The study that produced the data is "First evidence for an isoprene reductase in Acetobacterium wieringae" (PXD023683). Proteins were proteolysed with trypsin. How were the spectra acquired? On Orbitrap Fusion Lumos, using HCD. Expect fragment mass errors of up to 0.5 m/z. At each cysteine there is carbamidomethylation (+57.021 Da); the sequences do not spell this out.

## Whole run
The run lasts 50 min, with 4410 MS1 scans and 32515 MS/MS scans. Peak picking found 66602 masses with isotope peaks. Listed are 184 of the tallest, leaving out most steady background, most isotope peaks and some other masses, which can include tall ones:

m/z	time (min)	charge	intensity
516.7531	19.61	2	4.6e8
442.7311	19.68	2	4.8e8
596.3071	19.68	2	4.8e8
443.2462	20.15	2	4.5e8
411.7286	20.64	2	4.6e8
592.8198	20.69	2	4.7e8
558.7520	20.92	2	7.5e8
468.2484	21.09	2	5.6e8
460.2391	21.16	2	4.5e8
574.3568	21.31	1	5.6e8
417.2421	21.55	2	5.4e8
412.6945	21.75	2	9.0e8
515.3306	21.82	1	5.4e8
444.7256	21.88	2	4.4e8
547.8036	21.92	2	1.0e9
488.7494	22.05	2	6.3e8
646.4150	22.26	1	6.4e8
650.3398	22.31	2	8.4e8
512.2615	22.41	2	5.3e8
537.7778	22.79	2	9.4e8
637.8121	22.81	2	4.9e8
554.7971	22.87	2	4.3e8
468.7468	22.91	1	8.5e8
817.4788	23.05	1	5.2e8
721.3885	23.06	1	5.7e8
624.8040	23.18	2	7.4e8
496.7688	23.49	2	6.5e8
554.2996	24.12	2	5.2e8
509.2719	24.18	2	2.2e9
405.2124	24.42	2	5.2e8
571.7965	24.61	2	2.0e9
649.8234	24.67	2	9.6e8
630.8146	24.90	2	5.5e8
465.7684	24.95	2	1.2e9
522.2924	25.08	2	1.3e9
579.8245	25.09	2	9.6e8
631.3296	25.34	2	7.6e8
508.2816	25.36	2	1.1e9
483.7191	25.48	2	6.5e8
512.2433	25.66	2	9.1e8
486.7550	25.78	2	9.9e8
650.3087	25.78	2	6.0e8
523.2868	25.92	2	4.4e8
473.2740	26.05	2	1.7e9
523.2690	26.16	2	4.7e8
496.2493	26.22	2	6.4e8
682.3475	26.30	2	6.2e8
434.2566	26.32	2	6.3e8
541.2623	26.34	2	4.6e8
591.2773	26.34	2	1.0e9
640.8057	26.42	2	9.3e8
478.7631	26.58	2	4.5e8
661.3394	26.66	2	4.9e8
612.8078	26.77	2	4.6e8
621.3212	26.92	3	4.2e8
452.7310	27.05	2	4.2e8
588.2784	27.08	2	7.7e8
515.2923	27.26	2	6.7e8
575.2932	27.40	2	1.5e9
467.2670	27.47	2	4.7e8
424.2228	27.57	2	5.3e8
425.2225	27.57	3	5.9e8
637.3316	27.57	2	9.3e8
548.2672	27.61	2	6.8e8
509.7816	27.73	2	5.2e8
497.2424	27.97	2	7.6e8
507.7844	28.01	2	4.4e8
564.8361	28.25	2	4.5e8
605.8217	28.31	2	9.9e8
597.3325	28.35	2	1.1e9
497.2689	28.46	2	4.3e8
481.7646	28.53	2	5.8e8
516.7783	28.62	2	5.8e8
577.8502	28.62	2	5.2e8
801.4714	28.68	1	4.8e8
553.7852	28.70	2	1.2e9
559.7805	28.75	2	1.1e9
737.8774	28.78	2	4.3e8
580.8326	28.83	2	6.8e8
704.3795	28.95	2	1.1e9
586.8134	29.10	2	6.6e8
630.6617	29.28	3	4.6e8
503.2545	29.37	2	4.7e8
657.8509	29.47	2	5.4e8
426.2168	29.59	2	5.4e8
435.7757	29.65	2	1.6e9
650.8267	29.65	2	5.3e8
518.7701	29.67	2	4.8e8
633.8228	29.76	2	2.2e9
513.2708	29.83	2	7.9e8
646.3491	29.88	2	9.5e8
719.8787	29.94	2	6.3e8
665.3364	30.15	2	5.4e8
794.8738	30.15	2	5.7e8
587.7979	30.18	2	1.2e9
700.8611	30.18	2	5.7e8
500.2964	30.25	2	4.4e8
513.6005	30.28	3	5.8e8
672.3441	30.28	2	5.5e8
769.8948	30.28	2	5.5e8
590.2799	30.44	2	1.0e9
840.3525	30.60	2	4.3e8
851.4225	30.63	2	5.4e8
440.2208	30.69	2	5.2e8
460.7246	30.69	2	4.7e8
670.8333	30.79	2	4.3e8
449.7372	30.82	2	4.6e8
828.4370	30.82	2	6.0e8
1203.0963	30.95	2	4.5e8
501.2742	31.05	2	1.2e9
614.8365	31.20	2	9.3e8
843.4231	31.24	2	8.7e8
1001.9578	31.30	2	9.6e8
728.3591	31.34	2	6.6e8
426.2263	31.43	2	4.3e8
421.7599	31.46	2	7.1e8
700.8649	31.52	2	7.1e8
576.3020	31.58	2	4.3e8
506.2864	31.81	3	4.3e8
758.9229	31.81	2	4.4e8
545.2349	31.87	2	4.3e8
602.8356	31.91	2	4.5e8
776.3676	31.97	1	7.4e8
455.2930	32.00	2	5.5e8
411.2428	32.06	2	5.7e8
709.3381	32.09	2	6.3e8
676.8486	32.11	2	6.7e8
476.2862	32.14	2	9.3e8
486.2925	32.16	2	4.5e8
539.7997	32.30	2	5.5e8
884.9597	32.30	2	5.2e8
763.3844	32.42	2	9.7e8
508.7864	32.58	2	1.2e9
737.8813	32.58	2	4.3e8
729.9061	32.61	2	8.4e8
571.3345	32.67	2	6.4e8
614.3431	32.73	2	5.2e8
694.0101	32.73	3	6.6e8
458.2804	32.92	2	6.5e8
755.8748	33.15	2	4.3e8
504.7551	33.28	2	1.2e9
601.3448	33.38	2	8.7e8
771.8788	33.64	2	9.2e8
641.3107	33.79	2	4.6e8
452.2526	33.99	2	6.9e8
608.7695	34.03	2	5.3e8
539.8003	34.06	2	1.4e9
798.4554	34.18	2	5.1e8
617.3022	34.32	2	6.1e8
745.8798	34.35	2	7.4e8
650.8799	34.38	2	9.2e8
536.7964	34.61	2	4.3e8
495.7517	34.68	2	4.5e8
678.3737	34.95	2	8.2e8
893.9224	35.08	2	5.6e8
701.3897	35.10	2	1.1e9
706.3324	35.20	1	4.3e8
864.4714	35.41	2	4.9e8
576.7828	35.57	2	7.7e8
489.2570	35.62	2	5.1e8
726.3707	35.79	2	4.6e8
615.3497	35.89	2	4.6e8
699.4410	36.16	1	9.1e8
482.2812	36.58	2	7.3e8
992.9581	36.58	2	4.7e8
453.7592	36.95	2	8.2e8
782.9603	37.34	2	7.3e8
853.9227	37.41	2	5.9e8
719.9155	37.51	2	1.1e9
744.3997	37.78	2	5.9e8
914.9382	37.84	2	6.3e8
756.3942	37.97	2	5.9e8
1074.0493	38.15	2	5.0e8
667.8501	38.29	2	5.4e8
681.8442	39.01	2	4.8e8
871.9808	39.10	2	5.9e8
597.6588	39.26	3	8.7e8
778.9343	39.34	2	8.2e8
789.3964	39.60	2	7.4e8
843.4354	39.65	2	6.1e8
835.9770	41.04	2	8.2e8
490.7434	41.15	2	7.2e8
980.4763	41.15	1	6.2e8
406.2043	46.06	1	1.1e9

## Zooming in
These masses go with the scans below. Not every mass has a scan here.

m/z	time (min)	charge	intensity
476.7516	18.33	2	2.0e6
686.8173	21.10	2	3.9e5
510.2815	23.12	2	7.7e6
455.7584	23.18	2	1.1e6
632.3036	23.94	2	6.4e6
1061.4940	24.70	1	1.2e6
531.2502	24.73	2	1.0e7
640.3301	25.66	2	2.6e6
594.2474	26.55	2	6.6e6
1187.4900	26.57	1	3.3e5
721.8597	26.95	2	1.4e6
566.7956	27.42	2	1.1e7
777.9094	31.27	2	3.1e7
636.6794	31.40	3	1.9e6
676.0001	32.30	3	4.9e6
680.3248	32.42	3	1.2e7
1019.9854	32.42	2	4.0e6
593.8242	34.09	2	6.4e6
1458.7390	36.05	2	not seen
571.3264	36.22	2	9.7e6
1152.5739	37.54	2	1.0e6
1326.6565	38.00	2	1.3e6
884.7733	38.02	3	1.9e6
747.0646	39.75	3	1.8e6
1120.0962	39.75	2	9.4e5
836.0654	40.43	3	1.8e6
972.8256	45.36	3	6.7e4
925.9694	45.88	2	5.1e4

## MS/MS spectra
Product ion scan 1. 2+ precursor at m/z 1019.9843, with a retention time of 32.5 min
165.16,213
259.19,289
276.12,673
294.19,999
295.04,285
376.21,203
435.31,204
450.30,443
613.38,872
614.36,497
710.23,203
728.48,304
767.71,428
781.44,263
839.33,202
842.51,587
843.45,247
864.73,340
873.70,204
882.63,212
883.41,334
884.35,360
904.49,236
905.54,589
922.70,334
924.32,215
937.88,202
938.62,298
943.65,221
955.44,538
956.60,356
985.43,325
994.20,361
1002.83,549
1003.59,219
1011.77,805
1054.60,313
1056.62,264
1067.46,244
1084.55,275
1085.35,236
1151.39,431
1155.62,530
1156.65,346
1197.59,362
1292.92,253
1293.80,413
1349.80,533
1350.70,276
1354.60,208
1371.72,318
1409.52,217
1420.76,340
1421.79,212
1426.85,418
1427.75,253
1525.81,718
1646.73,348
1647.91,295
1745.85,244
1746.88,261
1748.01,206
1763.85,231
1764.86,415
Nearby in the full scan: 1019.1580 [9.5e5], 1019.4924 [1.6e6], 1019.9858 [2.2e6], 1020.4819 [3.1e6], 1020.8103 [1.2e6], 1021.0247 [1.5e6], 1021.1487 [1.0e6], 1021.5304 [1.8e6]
Marked peaks:
b2-NH3 259.19
b2 276.12
y2 294.19
y3-NH3 376.21
y4 450.30
y5 613.38
y6 728.48
y7 842.51
y7 isotope 843.45
b17++ or y17-H2O++ 873.70
y17++ 882.63
b9 884.35
y8 955.44
y8 isotope 956.60
b10 985.43
y9 1054.60
b11-NH3 1067.46
b11 1084.55
y10 1155.62
y10 isotope 1156.65
b12 1197.59
y12 1349.80
y12 isotope 1350.70
y13 1420.76
y13 isotope 1421.79
b16 1646.73
b16 isotope 1647.91
b17 1745.85
b17 isotope 1746.88
y17 1763.85
Sequences that fit:
1. FQGGDNAGHTVINDYGVFK (confidence 0.99)

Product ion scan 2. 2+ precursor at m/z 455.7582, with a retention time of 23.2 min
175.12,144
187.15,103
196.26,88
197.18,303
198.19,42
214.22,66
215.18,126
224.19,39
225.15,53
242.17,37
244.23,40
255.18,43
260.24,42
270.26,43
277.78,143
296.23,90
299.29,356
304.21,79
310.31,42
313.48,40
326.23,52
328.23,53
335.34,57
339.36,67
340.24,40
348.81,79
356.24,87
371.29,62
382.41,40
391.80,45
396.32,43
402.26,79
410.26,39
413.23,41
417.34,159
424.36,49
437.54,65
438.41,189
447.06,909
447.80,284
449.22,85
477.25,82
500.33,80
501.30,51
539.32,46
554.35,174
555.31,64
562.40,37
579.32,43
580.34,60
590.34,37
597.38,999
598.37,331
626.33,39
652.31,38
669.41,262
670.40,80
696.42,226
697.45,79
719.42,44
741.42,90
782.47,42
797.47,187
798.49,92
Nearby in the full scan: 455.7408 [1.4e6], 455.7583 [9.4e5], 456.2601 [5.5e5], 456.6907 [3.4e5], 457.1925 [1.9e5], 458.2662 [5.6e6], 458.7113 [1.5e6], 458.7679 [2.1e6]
Marked peaks:
y1 175.12
a2 187.15
b2-H2O 197.18
b2 215.18
b3-H2O 296.23
y5++ 299.29
y3-NH3 396.32
y3 413.23
prec-H2O++ 447.06
y4 500.33
y5-H2O 579.32
y5-NH3 580.34
y5 597.38
y5 isotope 598.37
y6 696.42
y6 isotope 697.45
y7 797.47
y7 isotope 798.49
Sequences that fit:
1. ITVPSHTR (confidence 0.95)

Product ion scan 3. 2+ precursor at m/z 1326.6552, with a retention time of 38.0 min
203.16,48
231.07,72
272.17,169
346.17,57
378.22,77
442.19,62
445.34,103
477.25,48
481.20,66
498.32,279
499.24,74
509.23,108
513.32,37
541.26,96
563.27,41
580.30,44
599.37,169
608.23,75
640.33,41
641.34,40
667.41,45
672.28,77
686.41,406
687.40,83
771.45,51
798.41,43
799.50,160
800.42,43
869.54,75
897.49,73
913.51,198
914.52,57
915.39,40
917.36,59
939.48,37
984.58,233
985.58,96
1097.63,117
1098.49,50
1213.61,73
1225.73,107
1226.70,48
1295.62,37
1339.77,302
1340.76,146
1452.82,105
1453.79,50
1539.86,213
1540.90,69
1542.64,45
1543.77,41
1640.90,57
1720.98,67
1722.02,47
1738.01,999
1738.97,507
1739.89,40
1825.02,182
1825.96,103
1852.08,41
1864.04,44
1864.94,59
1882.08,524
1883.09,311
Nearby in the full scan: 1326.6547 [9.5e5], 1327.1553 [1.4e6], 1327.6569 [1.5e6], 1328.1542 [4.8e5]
Marked peaks:
a2 203.16
b2 231.07
y2 272.17
b4 445.34
y4-NH3 481.20
y4 498.32
y4 isotope 499.24
a5 580.30
y5 599.37
b5 608.23
y6 686.41
y6 isotope 687.40
b6 771.45
y7 799.50
y16++ 869.54
b8-H2O 897.49
y8 913.51
y8 isotope 914.52
y9 984.58
y9 isotope 985.58
y10 1097.63
y10 isotope 1098.49
y11 1225.73
y11 isotope 1226.70
b12-H2O 1295.62
y12 1339.77
y12 isotope 1340.76
y13 1452.82
y13 isotope 1453.79
y14 1539.86
y14 isotope 1540.90
y16-NH3 1720.98
y16 1738.01
y16 isotope 1738.97
b16 1739.89
y17 1825.02
y17 isotope 1825.96
y18-H2O 1864.04
y18-NH3 1864.94
y18 1882.08
y18 isotope 1883.09
Sequences that fit:
1. VMVDYYGSPTSLNQLANISTPEPR (confidence 0.99)

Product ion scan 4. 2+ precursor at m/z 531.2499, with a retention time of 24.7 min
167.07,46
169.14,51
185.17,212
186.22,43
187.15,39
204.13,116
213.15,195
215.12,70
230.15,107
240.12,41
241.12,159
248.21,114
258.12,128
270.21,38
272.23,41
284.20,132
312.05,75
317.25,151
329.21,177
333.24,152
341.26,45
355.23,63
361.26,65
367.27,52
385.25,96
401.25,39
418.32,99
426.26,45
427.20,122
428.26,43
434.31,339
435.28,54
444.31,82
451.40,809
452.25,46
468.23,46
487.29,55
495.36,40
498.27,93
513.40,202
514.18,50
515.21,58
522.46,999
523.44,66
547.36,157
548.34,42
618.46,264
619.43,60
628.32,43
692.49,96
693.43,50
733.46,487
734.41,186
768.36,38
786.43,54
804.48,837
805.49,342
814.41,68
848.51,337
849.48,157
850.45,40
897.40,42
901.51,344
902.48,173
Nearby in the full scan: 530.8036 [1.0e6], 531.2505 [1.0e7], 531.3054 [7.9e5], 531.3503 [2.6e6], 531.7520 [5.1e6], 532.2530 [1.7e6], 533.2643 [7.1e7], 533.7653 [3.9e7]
Marked peaks:
a2 230.15
b2-H2O 240.12
b2-NH3 241.12
b2 258.12
b3 329.21
y3 333.24
y7++ 367.27
b4-H2O 426.26
b4-NH3 427.20
b4-NH3 isotope 428.26
y4 434.31
y4 isotope 435.28
b4 444.31
y9++ 451.40
a5 487.29
b5 515.21
prec-H2O++ 522.46
y5 547.36
y5 isotope 548.34
y6 618.46
y6 isotope 619.43
b6 628.32
y7 733.46
y7 isotope 734.41
b8-H2O 768.36
y8 804.48
y8 isotope 805.49
b9-H2O 897.40
y9 901.51
y9 isotope 902.48
Sequences that fit:
1. CPADAITGEK (confidence 0.99)

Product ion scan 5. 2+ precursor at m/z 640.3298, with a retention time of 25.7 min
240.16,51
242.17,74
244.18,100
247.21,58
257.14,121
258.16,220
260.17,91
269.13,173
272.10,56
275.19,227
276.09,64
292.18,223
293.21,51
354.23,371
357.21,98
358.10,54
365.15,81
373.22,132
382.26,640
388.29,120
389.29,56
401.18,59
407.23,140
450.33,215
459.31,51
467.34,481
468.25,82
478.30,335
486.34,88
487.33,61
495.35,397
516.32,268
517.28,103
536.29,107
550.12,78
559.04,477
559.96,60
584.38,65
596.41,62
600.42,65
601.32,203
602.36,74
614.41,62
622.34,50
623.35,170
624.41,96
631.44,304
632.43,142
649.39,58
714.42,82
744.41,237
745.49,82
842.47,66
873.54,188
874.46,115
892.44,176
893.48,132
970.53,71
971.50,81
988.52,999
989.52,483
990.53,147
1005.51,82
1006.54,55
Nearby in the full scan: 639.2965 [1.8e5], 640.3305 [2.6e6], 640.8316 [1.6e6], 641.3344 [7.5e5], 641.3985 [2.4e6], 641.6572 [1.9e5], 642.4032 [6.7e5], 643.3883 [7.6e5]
Marked peaks:
y2-H2O 257.14
y2-NH3 258.16
y2 or b2-NH3 275.19
b2 292.18
y3 388.29
b3 407.23
y4 459.31
y5 516.32
y5 isotope 517.28
b4 536.29
y10++ 559.04
y6-NH3 614.41
b5 649.39
y7 744.41
y7 isotope 745.49
y8 873.54
b8 892.44
y9-H2O 970.53
y9-NH3 971.50
y9 988.52
y9 isotope 989.52
b9 1005.51
b9 isotope 1006.54
Sequences that fit:
1. YKDEIDGAIQK (confidence 0.99)

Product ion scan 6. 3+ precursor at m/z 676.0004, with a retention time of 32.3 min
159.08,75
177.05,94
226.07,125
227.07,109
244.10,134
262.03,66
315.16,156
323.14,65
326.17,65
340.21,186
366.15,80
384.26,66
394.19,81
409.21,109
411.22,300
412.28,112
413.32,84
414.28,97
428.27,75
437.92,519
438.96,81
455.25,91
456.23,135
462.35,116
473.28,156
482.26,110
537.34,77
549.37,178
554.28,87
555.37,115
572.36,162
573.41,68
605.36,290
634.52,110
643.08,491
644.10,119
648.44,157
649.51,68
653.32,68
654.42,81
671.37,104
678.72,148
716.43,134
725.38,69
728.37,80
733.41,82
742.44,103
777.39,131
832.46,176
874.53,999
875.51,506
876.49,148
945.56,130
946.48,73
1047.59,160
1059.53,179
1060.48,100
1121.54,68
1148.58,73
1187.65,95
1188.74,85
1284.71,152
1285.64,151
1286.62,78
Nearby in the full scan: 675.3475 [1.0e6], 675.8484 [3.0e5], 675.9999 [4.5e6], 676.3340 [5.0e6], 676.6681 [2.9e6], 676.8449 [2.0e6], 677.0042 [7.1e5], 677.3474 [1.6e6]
Marked peaks:
b4-H2O 384.26
y7++ 437.92
b5-H2O 455.25
b5-NH3 456.23
y3 462.35
b5 473.28
y4 549.37
b6-H2O 554.28
b6-NH3 555.37
b6 572.36
b6 isotope 573.41
y12++ 643.08
y5 648.44
y5 isotope 649.51
b7-H2O 653.32
b7-NH3 654.42
b7 671.37
y13++ 678.72
b8-NH3 725.38
y14++ 728.37
b8 742.44
y6 or y15++ 777.39
y7 874.53
y7 isotope 875.51
y8 945.56
y8 isotope 946.48
y9 1059.53
y9 isotope 1060.48
y11 1187.65
y11 isotope 1188.74
y12 1284.71
y12 isotope 1285.64
Sequences that fit:
1. SANEAVVAPGANAPEVSWEK (confidence 0.99)

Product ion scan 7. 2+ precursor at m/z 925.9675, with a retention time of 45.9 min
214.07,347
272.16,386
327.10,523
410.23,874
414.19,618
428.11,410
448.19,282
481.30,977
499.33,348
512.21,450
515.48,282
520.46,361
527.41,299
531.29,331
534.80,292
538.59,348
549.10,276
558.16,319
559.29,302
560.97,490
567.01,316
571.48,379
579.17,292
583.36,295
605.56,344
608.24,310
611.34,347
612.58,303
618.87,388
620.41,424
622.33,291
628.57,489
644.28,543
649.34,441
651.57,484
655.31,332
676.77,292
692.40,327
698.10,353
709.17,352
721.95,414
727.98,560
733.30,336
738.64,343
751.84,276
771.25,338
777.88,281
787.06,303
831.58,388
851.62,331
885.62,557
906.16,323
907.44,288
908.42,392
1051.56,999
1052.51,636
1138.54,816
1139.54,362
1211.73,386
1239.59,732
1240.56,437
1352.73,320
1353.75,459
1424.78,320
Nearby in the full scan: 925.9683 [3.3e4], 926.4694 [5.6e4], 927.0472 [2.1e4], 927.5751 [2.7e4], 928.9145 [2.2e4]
Marked peaks: none
Sequences that fit: unknown

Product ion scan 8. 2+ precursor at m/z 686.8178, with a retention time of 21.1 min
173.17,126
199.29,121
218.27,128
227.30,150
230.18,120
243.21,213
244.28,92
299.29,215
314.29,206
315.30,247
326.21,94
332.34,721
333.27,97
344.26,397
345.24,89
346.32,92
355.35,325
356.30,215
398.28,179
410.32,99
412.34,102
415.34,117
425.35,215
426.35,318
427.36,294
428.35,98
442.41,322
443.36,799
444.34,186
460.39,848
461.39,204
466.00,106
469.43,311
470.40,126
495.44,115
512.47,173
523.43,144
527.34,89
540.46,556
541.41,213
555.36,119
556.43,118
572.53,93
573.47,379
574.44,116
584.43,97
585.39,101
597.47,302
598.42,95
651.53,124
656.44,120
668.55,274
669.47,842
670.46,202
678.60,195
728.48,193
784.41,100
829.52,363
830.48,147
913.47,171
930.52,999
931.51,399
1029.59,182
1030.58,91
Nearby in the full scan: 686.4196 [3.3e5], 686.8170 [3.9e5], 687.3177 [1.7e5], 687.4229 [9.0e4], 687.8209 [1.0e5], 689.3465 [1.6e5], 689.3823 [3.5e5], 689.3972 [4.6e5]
Marked peaks:
b2 173.17
b3 230.18
b4-H2O 326.21
b4 344.26
y3 346.32
a5 or y7++ 415.34
b5-H2O 425.35
b5-NH3 426.35
y4-H2O 442.41
b5 443.36
b5 isotope 444.34
y4 460.39
y4 isotope 461.39
y8++ 466.00
b6-NH3 527.34
y10++ 572.53
y5 597.47
y5 isotope 598.42
y6 728.48
y7 829.52
y7 isotope 830.48
b9 913.47
y8 930.52
y8 isotope 931.51
y9 1029.59
y9 isotope 1030.58
Sequences that fit:
1. DGGNVTTMHNAQK (confidence 0.98)

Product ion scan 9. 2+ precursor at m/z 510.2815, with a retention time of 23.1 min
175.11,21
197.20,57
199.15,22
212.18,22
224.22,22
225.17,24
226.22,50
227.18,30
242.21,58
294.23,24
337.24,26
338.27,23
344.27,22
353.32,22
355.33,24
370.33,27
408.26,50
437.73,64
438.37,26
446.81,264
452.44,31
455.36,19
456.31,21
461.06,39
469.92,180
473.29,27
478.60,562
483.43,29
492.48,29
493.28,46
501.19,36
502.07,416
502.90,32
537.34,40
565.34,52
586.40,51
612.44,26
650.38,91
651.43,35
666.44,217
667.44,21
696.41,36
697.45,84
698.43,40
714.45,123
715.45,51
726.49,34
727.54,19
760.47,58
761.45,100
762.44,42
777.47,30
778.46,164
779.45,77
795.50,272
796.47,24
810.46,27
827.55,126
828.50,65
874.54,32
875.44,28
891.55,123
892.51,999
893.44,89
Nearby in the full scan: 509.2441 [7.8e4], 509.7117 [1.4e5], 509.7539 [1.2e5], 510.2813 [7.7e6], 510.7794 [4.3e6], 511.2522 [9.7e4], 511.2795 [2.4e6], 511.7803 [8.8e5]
Marked peaks:
b2-H2O 224.22
b2-NH3 225.17
b2 242.21
y2 294.23
b3-NH3 353.32
b3 370.33
y3 408.26
a4 455.36
b4 483.43
y4 537.34
b5 612.44
y5 650.38
y5 isotope 651.43
b6 726.49
b6 isotope 727.54
y6-H2O 760.47
y6-NH3 761.45
y6-NH3 isotope 762.44
y6 778.46
y6 isotope 779.45
y7-NH3 874.54
y7 891.55
Sequences that fit:
1. KIQLENM[+15.9949]K (confidence 0.98)

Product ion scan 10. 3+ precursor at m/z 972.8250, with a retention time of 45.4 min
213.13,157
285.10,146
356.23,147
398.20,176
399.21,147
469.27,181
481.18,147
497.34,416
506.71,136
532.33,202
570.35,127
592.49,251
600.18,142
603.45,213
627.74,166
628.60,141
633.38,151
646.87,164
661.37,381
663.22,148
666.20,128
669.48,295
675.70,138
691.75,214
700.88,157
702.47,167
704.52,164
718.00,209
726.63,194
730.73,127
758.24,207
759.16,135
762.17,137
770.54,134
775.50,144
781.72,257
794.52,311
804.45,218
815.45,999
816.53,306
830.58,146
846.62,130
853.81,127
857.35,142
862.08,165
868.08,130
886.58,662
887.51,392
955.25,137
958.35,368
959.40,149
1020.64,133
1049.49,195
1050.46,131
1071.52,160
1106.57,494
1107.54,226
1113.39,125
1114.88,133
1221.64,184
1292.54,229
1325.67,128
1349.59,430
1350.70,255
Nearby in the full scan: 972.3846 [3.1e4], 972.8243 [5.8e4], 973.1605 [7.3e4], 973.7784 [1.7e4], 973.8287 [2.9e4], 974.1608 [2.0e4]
Marked peaks:
b2 213.13
b6 497.34
y6 532.33
y7 603.45
y14++ 646.87
b16-H2O++ 775.50
b9 794.52
y9 815.45
y9 isotope 816.53
y10 886.58
y10 isotope 887.51
b11 1020.64
y11 1049.49
y11 isotope 1050.46
y12 1106.57
y12 isotope 1107.54
y13 1221.64
y14 1292.54
b14 1325.67
y15 1349.59
y15 isotope 1350.70
Sequences that fit:
1. VIVGGAPVTPEYAAEIGADGYAPDAGSAAVK (confidence 0.99)

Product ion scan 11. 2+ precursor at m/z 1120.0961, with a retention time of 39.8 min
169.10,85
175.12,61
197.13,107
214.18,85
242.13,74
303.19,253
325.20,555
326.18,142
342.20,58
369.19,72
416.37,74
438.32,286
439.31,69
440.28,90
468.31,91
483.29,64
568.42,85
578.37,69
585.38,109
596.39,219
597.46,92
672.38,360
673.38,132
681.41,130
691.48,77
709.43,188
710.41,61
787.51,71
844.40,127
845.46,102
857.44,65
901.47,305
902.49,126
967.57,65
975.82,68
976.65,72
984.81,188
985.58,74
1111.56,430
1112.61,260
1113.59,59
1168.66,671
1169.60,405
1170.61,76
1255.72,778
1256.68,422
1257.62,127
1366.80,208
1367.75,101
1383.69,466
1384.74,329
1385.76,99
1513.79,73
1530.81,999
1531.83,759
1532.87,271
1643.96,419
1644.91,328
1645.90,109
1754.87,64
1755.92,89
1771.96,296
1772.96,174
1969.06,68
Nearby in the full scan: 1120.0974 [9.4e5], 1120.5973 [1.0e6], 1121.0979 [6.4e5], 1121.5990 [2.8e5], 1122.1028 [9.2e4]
Marked peaks:
y1 175.12
y3 303.19
b4 369.19
y4 416.37
a5 440.28
b5 468.31
a6 568.42
b6-H2O 578.37
b6 596.39
b6 isotope 597.46
y6 672.38
y6 isotope 673.38
a7 681.41
b7-H2O 691.48
b7 709.43
b7 isotope 710.41
y7 787.51
y8 844.40
y9 901.47
y9 isotope 902.49
b9-NH3 967.57
y19++ 984.81
y12 1168.66
y12 isotope 1169.60
y13 1255.72
y13 isotope 1256.68
y14-NH3 1366.80
y14-NH3 isotope 1367.75
y14 1383.69
y14 isotope 1384.74
y15-NH3 1513.79
y15 1530.81
y15 isotope 1531.83
y16 1643.96
y16 isotope 1644.91
y17-NH3 1754.87
y17 1771.96
y17 isotope 1772.96
Sequences that fit:
1. TGLPVQIFQSGPLGGDQQIGAR (confidence 0.99)

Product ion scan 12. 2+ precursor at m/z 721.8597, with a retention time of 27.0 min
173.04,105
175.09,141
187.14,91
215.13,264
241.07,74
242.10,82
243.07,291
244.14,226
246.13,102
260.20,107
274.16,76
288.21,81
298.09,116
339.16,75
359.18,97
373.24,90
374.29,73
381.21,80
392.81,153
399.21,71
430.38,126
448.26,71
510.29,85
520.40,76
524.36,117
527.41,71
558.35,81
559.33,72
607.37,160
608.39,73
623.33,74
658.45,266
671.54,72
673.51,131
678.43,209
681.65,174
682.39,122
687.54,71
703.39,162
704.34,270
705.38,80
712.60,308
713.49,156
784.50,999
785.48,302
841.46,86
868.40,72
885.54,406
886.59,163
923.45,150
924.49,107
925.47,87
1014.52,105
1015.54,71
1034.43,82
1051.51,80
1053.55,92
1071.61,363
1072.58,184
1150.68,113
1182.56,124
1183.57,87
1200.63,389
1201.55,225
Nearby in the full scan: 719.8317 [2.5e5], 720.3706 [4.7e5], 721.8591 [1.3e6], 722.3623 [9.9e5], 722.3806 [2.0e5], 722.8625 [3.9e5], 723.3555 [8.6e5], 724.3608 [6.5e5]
Marked peaks:
y1 175.09
a2 215.13
b2 243.07
y2 288.21
y3 359.18
y7++ 392.81
y4 430.38
y10-H2O++ 527.41
b5 558.35
y5 559.33
y6 687.54
prec-H2O++ 712.60
y7 784.50
y7 isotope 785.48
y8-NH3 868.40
y8 885.54
y8 isotope 886.59
y9 1014.52
y9 isotope 1015.54
y10-H2O 1053.55
y10 1071.61
y10 isotope 1072.58
y11 1200.63
y11 isotope 1201.55
Sequences that fit:
1. LEEGETPQEAAIR (confidence 0.99)

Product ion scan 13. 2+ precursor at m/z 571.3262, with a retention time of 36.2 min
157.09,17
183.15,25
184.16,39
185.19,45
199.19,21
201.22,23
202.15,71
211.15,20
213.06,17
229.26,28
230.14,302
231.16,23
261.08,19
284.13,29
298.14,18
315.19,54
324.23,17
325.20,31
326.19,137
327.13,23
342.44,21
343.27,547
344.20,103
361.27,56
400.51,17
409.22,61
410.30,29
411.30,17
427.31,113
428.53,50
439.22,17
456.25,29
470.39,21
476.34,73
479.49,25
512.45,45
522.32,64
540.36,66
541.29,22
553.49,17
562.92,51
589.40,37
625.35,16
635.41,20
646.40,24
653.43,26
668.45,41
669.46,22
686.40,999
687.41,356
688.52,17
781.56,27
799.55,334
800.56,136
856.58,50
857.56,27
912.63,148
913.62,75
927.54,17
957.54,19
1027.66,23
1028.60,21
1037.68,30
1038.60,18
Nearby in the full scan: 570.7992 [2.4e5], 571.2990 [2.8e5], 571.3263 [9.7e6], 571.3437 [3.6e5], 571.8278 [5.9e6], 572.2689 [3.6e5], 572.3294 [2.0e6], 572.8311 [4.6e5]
Marked peaks:
a2 202.15
b2-NH3 213.06
b2 230.14
a3 315.19
b3-H2O 325.20
b3-NH3 326.19
b3 343.27
y3 361.27
b4 456.25
y4 476.34
y5 589.40
y6-H2O 668.45
y6 686.40
y6 isotope 687.41
y7 799.55
y7 isotope 800.56
y8 912.63
y8 isotope 913.62
y9 1027.66
Sequences that fit:
1. NDLLPIDTIK (confidence 0.99)

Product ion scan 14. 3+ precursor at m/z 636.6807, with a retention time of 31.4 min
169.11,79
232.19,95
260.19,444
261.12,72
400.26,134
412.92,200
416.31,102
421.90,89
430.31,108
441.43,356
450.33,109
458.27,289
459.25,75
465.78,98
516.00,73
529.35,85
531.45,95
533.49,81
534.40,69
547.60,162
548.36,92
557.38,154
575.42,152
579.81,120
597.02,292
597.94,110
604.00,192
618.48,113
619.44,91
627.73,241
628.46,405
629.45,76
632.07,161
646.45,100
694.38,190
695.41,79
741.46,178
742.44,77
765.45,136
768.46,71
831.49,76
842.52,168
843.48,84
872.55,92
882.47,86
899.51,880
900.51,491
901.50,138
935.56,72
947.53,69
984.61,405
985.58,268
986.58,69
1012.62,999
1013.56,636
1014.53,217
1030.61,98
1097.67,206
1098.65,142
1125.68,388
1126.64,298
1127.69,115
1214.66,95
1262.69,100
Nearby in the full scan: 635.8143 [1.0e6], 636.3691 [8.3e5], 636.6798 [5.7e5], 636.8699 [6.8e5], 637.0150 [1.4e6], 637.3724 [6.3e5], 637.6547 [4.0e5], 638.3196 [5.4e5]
Marked peaks:
a2 169.11
y2 232.19
b8++ or y12+++ 421.90
y4 458.27
y4 isotope 459.25
b10++ 516.00
y5 557.38
y17+++ 604.00
b6-H2O 628.46
y12++ 632.07
b6 646.45
y6 694.38
y6 isotope 695.41
y7 765.45
b8 842.52
b8 isotope 843.48
y9 935.56
b10-H2O 1012.62
b10-H2O isotope 1013.56
b10 1030.61
b11-H2O 1125.68
b11-H2O isotope 1126.64
b12 1214.66
y12 1262.69
Sequences that fit:
1. VPAHQIPVMGIAHVPEGR (confidence 0.99)

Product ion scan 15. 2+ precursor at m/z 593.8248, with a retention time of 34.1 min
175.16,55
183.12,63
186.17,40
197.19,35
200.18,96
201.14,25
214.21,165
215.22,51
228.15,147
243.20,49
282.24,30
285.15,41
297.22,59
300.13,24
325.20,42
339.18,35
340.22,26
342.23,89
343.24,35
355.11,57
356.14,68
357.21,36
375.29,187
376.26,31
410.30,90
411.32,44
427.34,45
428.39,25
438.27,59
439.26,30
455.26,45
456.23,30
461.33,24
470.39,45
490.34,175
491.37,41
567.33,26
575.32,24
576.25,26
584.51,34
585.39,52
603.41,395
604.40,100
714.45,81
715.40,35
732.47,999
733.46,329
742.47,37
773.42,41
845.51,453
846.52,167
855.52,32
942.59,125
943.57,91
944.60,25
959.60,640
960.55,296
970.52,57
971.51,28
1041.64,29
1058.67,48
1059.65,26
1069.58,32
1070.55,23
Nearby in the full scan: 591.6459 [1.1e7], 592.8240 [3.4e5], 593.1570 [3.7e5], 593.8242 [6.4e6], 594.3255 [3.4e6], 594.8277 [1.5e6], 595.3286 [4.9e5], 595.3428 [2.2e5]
Marked peaks:
y1 175.16
a3 200.18
b3 228.15
b4-NH3 325.20
b4 342.23
y3 375.29
y3 isotope 376.26
a5 427.34
b5-NH3 438.27
b5 455.26
y4 490.34
y4 isotope 491.37
b6-NH3 567.33
y5 603.41
y5 isotope 604.40
y6-H2O 714.45
y6 732.47
y6 isotope 733.46
y7 845.51
y7 isotope 846.52
y8-NH3 942.59
y8-NH3 isotope 943.57
y8 959.60
y8 isotope 960.55
y9-NH3 1041.64
y9 1058.67
y9 isotope 1059.65
Sequences that fit:
1. GAVNIELDSLR (confidence 0.99)

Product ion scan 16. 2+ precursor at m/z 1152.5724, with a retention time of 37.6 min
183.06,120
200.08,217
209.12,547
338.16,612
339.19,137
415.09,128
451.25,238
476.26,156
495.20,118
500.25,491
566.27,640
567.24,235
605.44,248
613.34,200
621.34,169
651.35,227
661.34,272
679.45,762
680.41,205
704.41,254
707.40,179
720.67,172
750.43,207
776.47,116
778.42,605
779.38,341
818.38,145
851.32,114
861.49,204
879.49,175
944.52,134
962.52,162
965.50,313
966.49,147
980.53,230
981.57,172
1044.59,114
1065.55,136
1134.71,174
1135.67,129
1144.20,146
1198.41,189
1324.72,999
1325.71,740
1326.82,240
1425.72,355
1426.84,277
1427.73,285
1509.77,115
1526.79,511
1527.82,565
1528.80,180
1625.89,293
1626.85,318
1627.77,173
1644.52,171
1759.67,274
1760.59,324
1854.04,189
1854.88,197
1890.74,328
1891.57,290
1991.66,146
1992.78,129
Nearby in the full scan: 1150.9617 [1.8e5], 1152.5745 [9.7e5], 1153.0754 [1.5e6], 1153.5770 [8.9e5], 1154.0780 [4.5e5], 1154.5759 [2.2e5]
Marked peaks:
b2 209.12
b3 338.16
b4 451.25
y4 476.26
b5 566.27
b5 isotope 567.24
y5 or y10-H2O++ 605.44
a6 651.35
b6-H2O 661.34
b6 679.45
b6 isotope 680.41
y6 704.41
a7 750.43
b7 778.42
b7 isotope 779.38
y7 818.38
b8-H2O 861.49
b8 879.49
b9-H2O 962.52
y8 965.50
y8 isotope 966.49
b9 980.53
b9 isotope 981.57
y11 1324.72
y11 isotope 1325.71
y12 1425.72
y12 isotope 1426.84
y13-NH3 1509.77
y13 1526.79
y13 isotope 1527.82
y14 1625.89
y14 isotope 1626.85
y16 1854.04
y16 isotope 1854.88
Sequences that fit:
1. AHELDLVTTPYVFNVEEAEK (confidence 0.99)

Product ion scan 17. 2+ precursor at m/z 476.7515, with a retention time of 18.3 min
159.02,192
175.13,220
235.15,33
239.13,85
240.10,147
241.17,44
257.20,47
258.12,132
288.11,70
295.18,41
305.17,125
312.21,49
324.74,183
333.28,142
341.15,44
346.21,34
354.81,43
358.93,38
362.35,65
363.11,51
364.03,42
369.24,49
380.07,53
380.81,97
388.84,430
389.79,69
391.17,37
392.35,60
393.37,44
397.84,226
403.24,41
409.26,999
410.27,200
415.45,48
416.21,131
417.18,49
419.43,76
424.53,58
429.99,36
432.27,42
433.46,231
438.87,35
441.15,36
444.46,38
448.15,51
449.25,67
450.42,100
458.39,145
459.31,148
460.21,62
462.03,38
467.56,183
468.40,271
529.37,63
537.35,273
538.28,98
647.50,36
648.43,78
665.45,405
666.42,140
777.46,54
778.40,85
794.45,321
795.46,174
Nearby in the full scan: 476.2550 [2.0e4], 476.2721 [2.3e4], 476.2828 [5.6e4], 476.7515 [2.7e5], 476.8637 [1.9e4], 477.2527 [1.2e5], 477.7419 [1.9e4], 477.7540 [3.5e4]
Marked peaks:
b2 159.02
y1 175.13
b3 288.11
y2-NH3 295.18
y2 312.21
y5++ 333.28
y6-H2O++ 388.84
y6++ 397.84
y3 409.26
y3 isotope 410.27
b4 416.21
b4 isotope 417.18
y7++ 433.46
y4 537.35
y4 isotope 538.28
y5-NH3 648.43
y5 665.45
y5 isotope 666.42
y6-NH3 777.46
b7 778.40
y6 794.45
y6 isotope 795.46
Sequences that fit:
1. SAEQKPHR (confidence 0.99)

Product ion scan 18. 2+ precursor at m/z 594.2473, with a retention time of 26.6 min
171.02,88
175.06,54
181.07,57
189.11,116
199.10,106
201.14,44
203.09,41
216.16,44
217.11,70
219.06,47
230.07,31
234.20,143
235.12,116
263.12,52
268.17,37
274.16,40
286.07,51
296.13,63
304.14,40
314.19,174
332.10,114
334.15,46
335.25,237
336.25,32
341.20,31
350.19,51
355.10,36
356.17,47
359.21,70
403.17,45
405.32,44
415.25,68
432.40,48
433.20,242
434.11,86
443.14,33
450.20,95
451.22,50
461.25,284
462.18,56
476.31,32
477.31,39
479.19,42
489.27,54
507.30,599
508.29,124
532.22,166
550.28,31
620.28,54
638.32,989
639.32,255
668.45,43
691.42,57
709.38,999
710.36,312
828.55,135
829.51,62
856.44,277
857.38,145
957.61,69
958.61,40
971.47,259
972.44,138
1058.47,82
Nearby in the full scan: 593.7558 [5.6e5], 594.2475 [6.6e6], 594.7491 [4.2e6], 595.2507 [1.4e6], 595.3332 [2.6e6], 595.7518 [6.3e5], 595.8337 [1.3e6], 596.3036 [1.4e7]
Marked peaks:
a2 189.11
b2-H2O 199.10
y2-H2O 216.16
b2 217.11
y2 234.20
a3 304.14
b3-H2O 314.19
b3 332.10
y3 335.25
y4-NH3 433.20
y4-NH3 isotope 434.11
y4 450.20
b4-H2O 461.25
b4 479.19
y5-H2O 489.27
y5 507.30
y5 isotope 508.29
b5-H2O 532.22
b5 550.28
y6-H2O 620.28
y6 638.32
y6 isotope 639.32
y7-H2O 691.42
y7 709.38
y7 isotope 710.36
y8 856.44
y8 isotope 857.38
y9 971.47
y9 isotope 972.44
y10 1058.47
Sequences that fit:
1. ESDFAMGDTSK (confidence 0.99)

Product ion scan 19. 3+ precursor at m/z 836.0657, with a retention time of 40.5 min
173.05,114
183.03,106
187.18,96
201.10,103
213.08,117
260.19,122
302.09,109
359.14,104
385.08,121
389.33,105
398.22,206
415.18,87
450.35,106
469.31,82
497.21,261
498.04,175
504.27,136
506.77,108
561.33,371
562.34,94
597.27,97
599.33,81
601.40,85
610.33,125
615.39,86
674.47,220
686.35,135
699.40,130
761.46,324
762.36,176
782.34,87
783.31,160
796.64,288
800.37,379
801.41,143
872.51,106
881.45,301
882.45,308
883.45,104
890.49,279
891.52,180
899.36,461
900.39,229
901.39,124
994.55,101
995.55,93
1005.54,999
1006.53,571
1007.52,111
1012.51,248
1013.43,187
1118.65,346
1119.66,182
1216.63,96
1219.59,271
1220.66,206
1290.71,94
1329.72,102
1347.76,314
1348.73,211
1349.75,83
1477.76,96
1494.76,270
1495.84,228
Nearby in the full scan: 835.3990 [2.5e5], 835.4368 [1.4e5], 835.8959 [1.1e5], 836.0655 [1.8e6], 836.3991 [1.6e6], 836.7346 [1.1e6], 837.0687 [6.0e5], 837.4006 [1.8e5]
Marked peaks:
a2 173.05
b2-H2O 183.03
b2 201.10
y2 or a3 260.19
b4-H2O 385.08
y3 389.33
y4 504.27
y5 561.33
y5 isotope 562.34
b6-H2O 597.27
y11++ 610.33
b6 615.39
y6 or y13++ 674.47
b7 686.35
y7 761.46
y7 isotope 762.36
b8-H2O 782.34
b8-NH3 783.31
b8 800.37
b8 isotope 801.41
y8-H2O 872.51
b9-H2O 881.45
b9-NH3 882.45
b9-NH3 isotope 883.45
y8 890.49
y8 isotope 891.52
b9 899.36
b9 isotope 900.39
b10-H2O 994.55
y9 1005.54
y9 isotope 1006.53
b10 1012.51
b10 isotope 1013.43
y10 1118.65
y10 isotope 1119.66
b12 1216.63
y11 1219.59
y11 isotope 1220.66
y12 1290.71
y13-H2O 1329.72
y13 1347.76
y13 isotope 1348.73
y14-NH3 1477.76
y14 1494.76
y14 isotope 1495.84
Sequences that fit:
1. EASDPDANVIFGATIDESLGDEIK (confidence 0.99)

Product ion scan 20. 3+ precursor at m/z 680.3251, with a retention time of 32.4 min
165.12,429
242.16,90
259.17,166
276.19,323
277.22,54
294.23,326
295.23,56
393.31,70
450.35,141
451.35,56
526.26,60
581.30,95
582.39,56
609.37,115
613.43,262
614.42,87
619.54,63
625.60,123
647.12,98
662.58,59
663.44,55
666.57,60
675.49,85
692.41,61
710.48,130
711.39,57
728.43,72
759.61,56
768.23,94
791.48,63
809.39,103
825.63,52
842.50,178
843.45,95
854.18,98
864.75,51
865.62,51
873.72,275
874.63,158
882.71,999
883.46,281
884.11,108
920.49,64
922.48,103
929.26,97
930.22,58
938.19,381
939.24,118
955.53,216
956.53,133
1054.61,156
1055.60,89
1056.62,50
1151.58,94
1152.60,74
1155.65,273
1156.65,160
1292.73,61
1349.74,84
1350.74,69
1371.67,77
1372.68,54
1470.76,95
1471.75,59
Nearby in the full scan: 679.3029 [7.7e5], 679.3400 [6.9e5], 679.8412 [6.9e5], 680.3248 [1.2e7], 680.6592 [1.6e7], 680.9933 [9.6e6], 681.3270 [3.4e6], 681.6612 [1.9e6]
Same neutral mass as scan 1, at another charge and at about the same time. Recurring here: that scan's y5, y6, y7, y8, y9, y10, y12 and y17++.
Marked peaks:
b2-NH3 259.17
b2 276.19
y2 294.23
y3 393.31
y4 450.35
y4 isotope 451.35
y5 613.43
y5 isotope 614.42
y11++ 647.12
y12-H2O++ 666.57
y12++ 675.49
y6-H2O 710.48
y6 728.43
y14++ 768.23
y15++ 825.63
y7 842.50
y7 isotope 843.45
y16++ 854.18
b17++ or y17-H2O++ 873.72
y17++ 882.71
b18-H2O++ or y18-NH3++ 938.19
y8 955.53
y8 isotope 956.53
y9 1054.61
y9 isotope 1055.60
y10 1155.65
y10 isotope 1156.65
y11 1292.73
y12 1349.74
y12 isotope 1350.74
Sequences that fit:
1. FQGGDNAGHTVINDYGVFK (confidence 0.99)

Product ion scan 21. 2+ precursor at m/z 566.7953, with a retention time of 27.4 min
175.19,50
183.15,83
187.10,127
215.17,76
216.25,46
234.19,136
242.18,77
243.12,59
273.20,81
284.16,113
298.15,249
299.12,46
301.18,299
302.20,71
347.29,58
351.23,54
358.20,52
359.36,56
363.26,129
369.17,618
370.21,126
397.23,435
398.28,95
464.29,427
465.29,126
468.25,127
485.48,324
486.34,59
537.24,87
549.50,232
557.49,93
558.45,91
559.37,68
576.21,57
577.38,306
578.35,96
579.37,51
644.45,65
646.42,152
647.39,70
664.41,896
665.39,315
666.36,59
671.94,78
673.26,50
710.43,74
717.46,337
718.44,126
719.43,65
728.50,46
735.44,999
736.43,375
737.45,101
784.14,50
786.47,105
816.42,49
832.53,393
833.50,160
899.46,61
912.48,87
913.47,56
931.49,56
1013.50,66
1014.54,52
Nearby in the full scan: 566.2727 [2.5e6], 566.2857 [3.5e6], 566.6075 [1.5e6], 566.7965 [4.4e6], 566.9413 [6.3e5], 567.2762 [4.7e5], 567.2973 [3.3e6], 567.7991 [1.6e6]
Marked peaks:
y2 234.19
a2 273.20
b2 301.18
y3 347.29
b3 358.20
y9++ 485.48
y5 557.49
b5 576.21
y6 644.45
b6 673.26
b7 786.47
y8 832.53
y8 isotope 833.50
b8 899.46
Sequences that fit:
1. YHGMSPIISK (confidence 0.90)

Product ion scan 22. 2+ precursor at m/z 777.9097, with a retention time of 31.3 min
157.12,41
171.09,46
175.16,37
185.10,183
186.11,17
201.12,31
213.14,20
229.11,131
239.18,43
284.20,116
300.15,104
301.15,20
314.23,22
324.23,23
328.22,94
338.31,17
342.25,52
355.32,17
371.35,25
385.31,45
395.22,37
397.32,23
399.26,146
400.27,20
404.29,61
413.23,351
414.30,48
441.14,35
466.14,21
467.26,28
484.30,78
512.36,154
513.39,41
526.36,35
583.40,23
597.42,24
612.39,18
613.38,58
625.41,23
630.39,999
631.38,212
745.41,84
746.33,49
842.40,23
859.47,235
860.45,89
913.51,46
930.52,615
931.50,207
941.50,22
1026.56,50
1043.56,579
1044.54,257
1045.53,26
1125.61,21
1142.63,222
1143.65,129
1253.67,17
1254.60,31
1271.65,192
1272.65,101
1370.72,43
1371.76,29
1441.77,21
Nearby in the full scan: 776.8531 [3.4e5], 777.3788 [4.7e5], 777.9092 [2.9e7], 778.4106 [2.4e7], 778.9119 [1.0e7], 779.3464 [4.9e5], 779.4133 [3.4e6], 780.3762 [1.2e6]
Marked peaks:
y1 175.16
b2 185.10
b3 284.20
a4 385.31
b4-H2O 395.22
y3 404.29
b4 413.23
b4 isotope 414.30
a5 484.30
b5 512.36
b5 isotope 513.39
a6 597.42
y5-H2O 612.39
y5-NH3 613.38
b6 625.41
y5 630.39
y5 isotope 631.38
y6 745.41
y6 isotope 746.33
y7-NH3 842.40
y7 859.47
y7 isotope 860.45
y8-NH3 913.51
y8 930.52
y8 isotope 931.50
y9-NH3 1026.56
y9 1043.56
y9 isotope 1044.54
y10-NH3 1125.61
y10 1142.63
y10 isotope 1143.65
y11-H2O 1253.67
y11-NH3 1254.60
y11 1271.65
y11 isotope 1272.65
y12 1370.72
y12 isotope 1371.76
y13 1441.77
Sequences that fit:
1. IAVEVIANDPETQR (confidence 0.99)

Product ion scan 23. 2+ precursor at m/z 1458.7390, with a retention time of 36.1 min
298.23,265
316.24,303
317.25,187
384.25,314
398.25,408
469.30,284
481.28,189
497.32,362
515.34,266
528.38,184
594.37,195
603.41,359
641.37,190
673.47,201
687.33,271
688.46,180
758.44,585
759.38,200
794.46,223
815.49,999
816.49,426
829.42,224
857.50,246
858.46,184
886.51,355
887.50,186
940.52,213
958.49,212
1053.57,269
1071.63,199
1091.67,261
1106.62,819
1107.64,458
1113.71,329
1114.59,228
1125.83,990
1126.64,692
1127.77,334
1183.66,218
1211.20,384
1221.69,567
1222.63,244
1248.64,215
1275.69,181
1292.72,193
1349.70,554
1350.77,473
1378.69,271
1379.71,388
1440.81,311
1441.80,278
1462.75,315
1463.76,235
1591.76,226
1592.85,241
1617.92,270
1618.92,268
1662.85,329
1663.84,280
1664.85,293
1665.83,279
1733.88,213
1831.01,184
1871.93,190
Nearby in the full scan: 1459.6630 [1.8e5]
Same neutral mass as scan 10, in a different charge state, but 9 min earlier. The peaks in common include that scan's b9, y7, y9, y10, y12, y13, y14 and y15.
Marked peaks:
y3 317.25
a6 469.30
b6 497.32
y6-NH3 515.34
b7 594.37
y7 603.41
b9 794.46
y9 815.49
y9 isotope 816.49
y10 886.51
y10 isotope 887.50
y12 1106.62
y12 isotope 1107.64
b12 1183.66
y13 1221.69
y13 isotope 1222.63
y14-NH3 1275.69
y14 1292.72
y15 1349.70
y15 isotope 1350.77
y16 1462.75
y16 isotope 1463.76
y17 1591.76
y17 isotope 1592.85
y18 1662.85
y18 isotope 1663.84
y19 1733.88
Sequences that fit:
1. VIVGGAPVTPEYAAEIGADGYAPDAGSAAVK (confidence 0.99)

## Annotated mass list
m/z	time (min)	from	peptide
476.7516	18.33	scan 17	SAEQKPHR
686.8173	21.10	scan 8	DGGNVTTMHNAQK
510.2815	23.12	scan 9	KIQLENM[+15.9949]K
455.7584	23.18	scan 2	ITVPSHTR
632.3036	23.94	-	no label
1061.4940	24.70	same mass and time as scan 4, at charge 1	CPADAITGEK
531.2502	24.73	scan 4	CPADAITGEK
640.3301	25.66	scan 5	YKDEIDGAIQK
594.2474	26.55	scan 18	ESDFAMGDTSK
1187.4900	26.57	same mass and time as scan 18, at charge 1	ESDFAMGDTSK
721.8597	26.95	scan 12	LEEGETPQEAAIR
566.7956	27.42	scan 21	YHGMSPIISK
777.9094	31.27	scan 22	IAVEVIANDPETQR
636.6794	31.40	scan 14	VPAHQIPVMGIAHVPEGR
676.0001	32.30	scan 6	SANEAVVAPGANAPEVSWEK
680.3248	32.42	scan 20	FQGGDNAGHTVINDYGVFK
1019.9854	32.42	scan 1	FQGGDNAGHTVINDYGVFK
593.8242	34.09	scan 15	GAVNIELDSLR
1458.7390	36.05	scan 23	VIVGGAPVTPEYAAEIGADGYAPDAGSAAVK
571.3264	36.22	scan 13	NDLLPIDTIK
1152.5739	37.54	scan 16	AHELDLVTTPYVFNVEEAEK
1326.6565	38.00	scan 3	VMVDYYGSPTSLNQLANISTPEPR
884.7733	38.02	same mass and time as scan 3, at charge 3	VMVDYYGSPTSLNQLANISTPEPR
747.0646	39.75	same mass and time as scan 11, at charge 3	TGLPVQIFQSGPLGGDQQIGAR
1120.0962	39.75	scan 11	TGLPVQIFQSGPLGGDQQIGAR
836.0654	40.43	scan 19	EASDPDANVIFGATIDESLGDEIK
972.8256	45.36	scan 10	VIVGGAPVTPEYAAEIGADGYAPDAGSAAVK
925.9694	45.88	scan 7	no label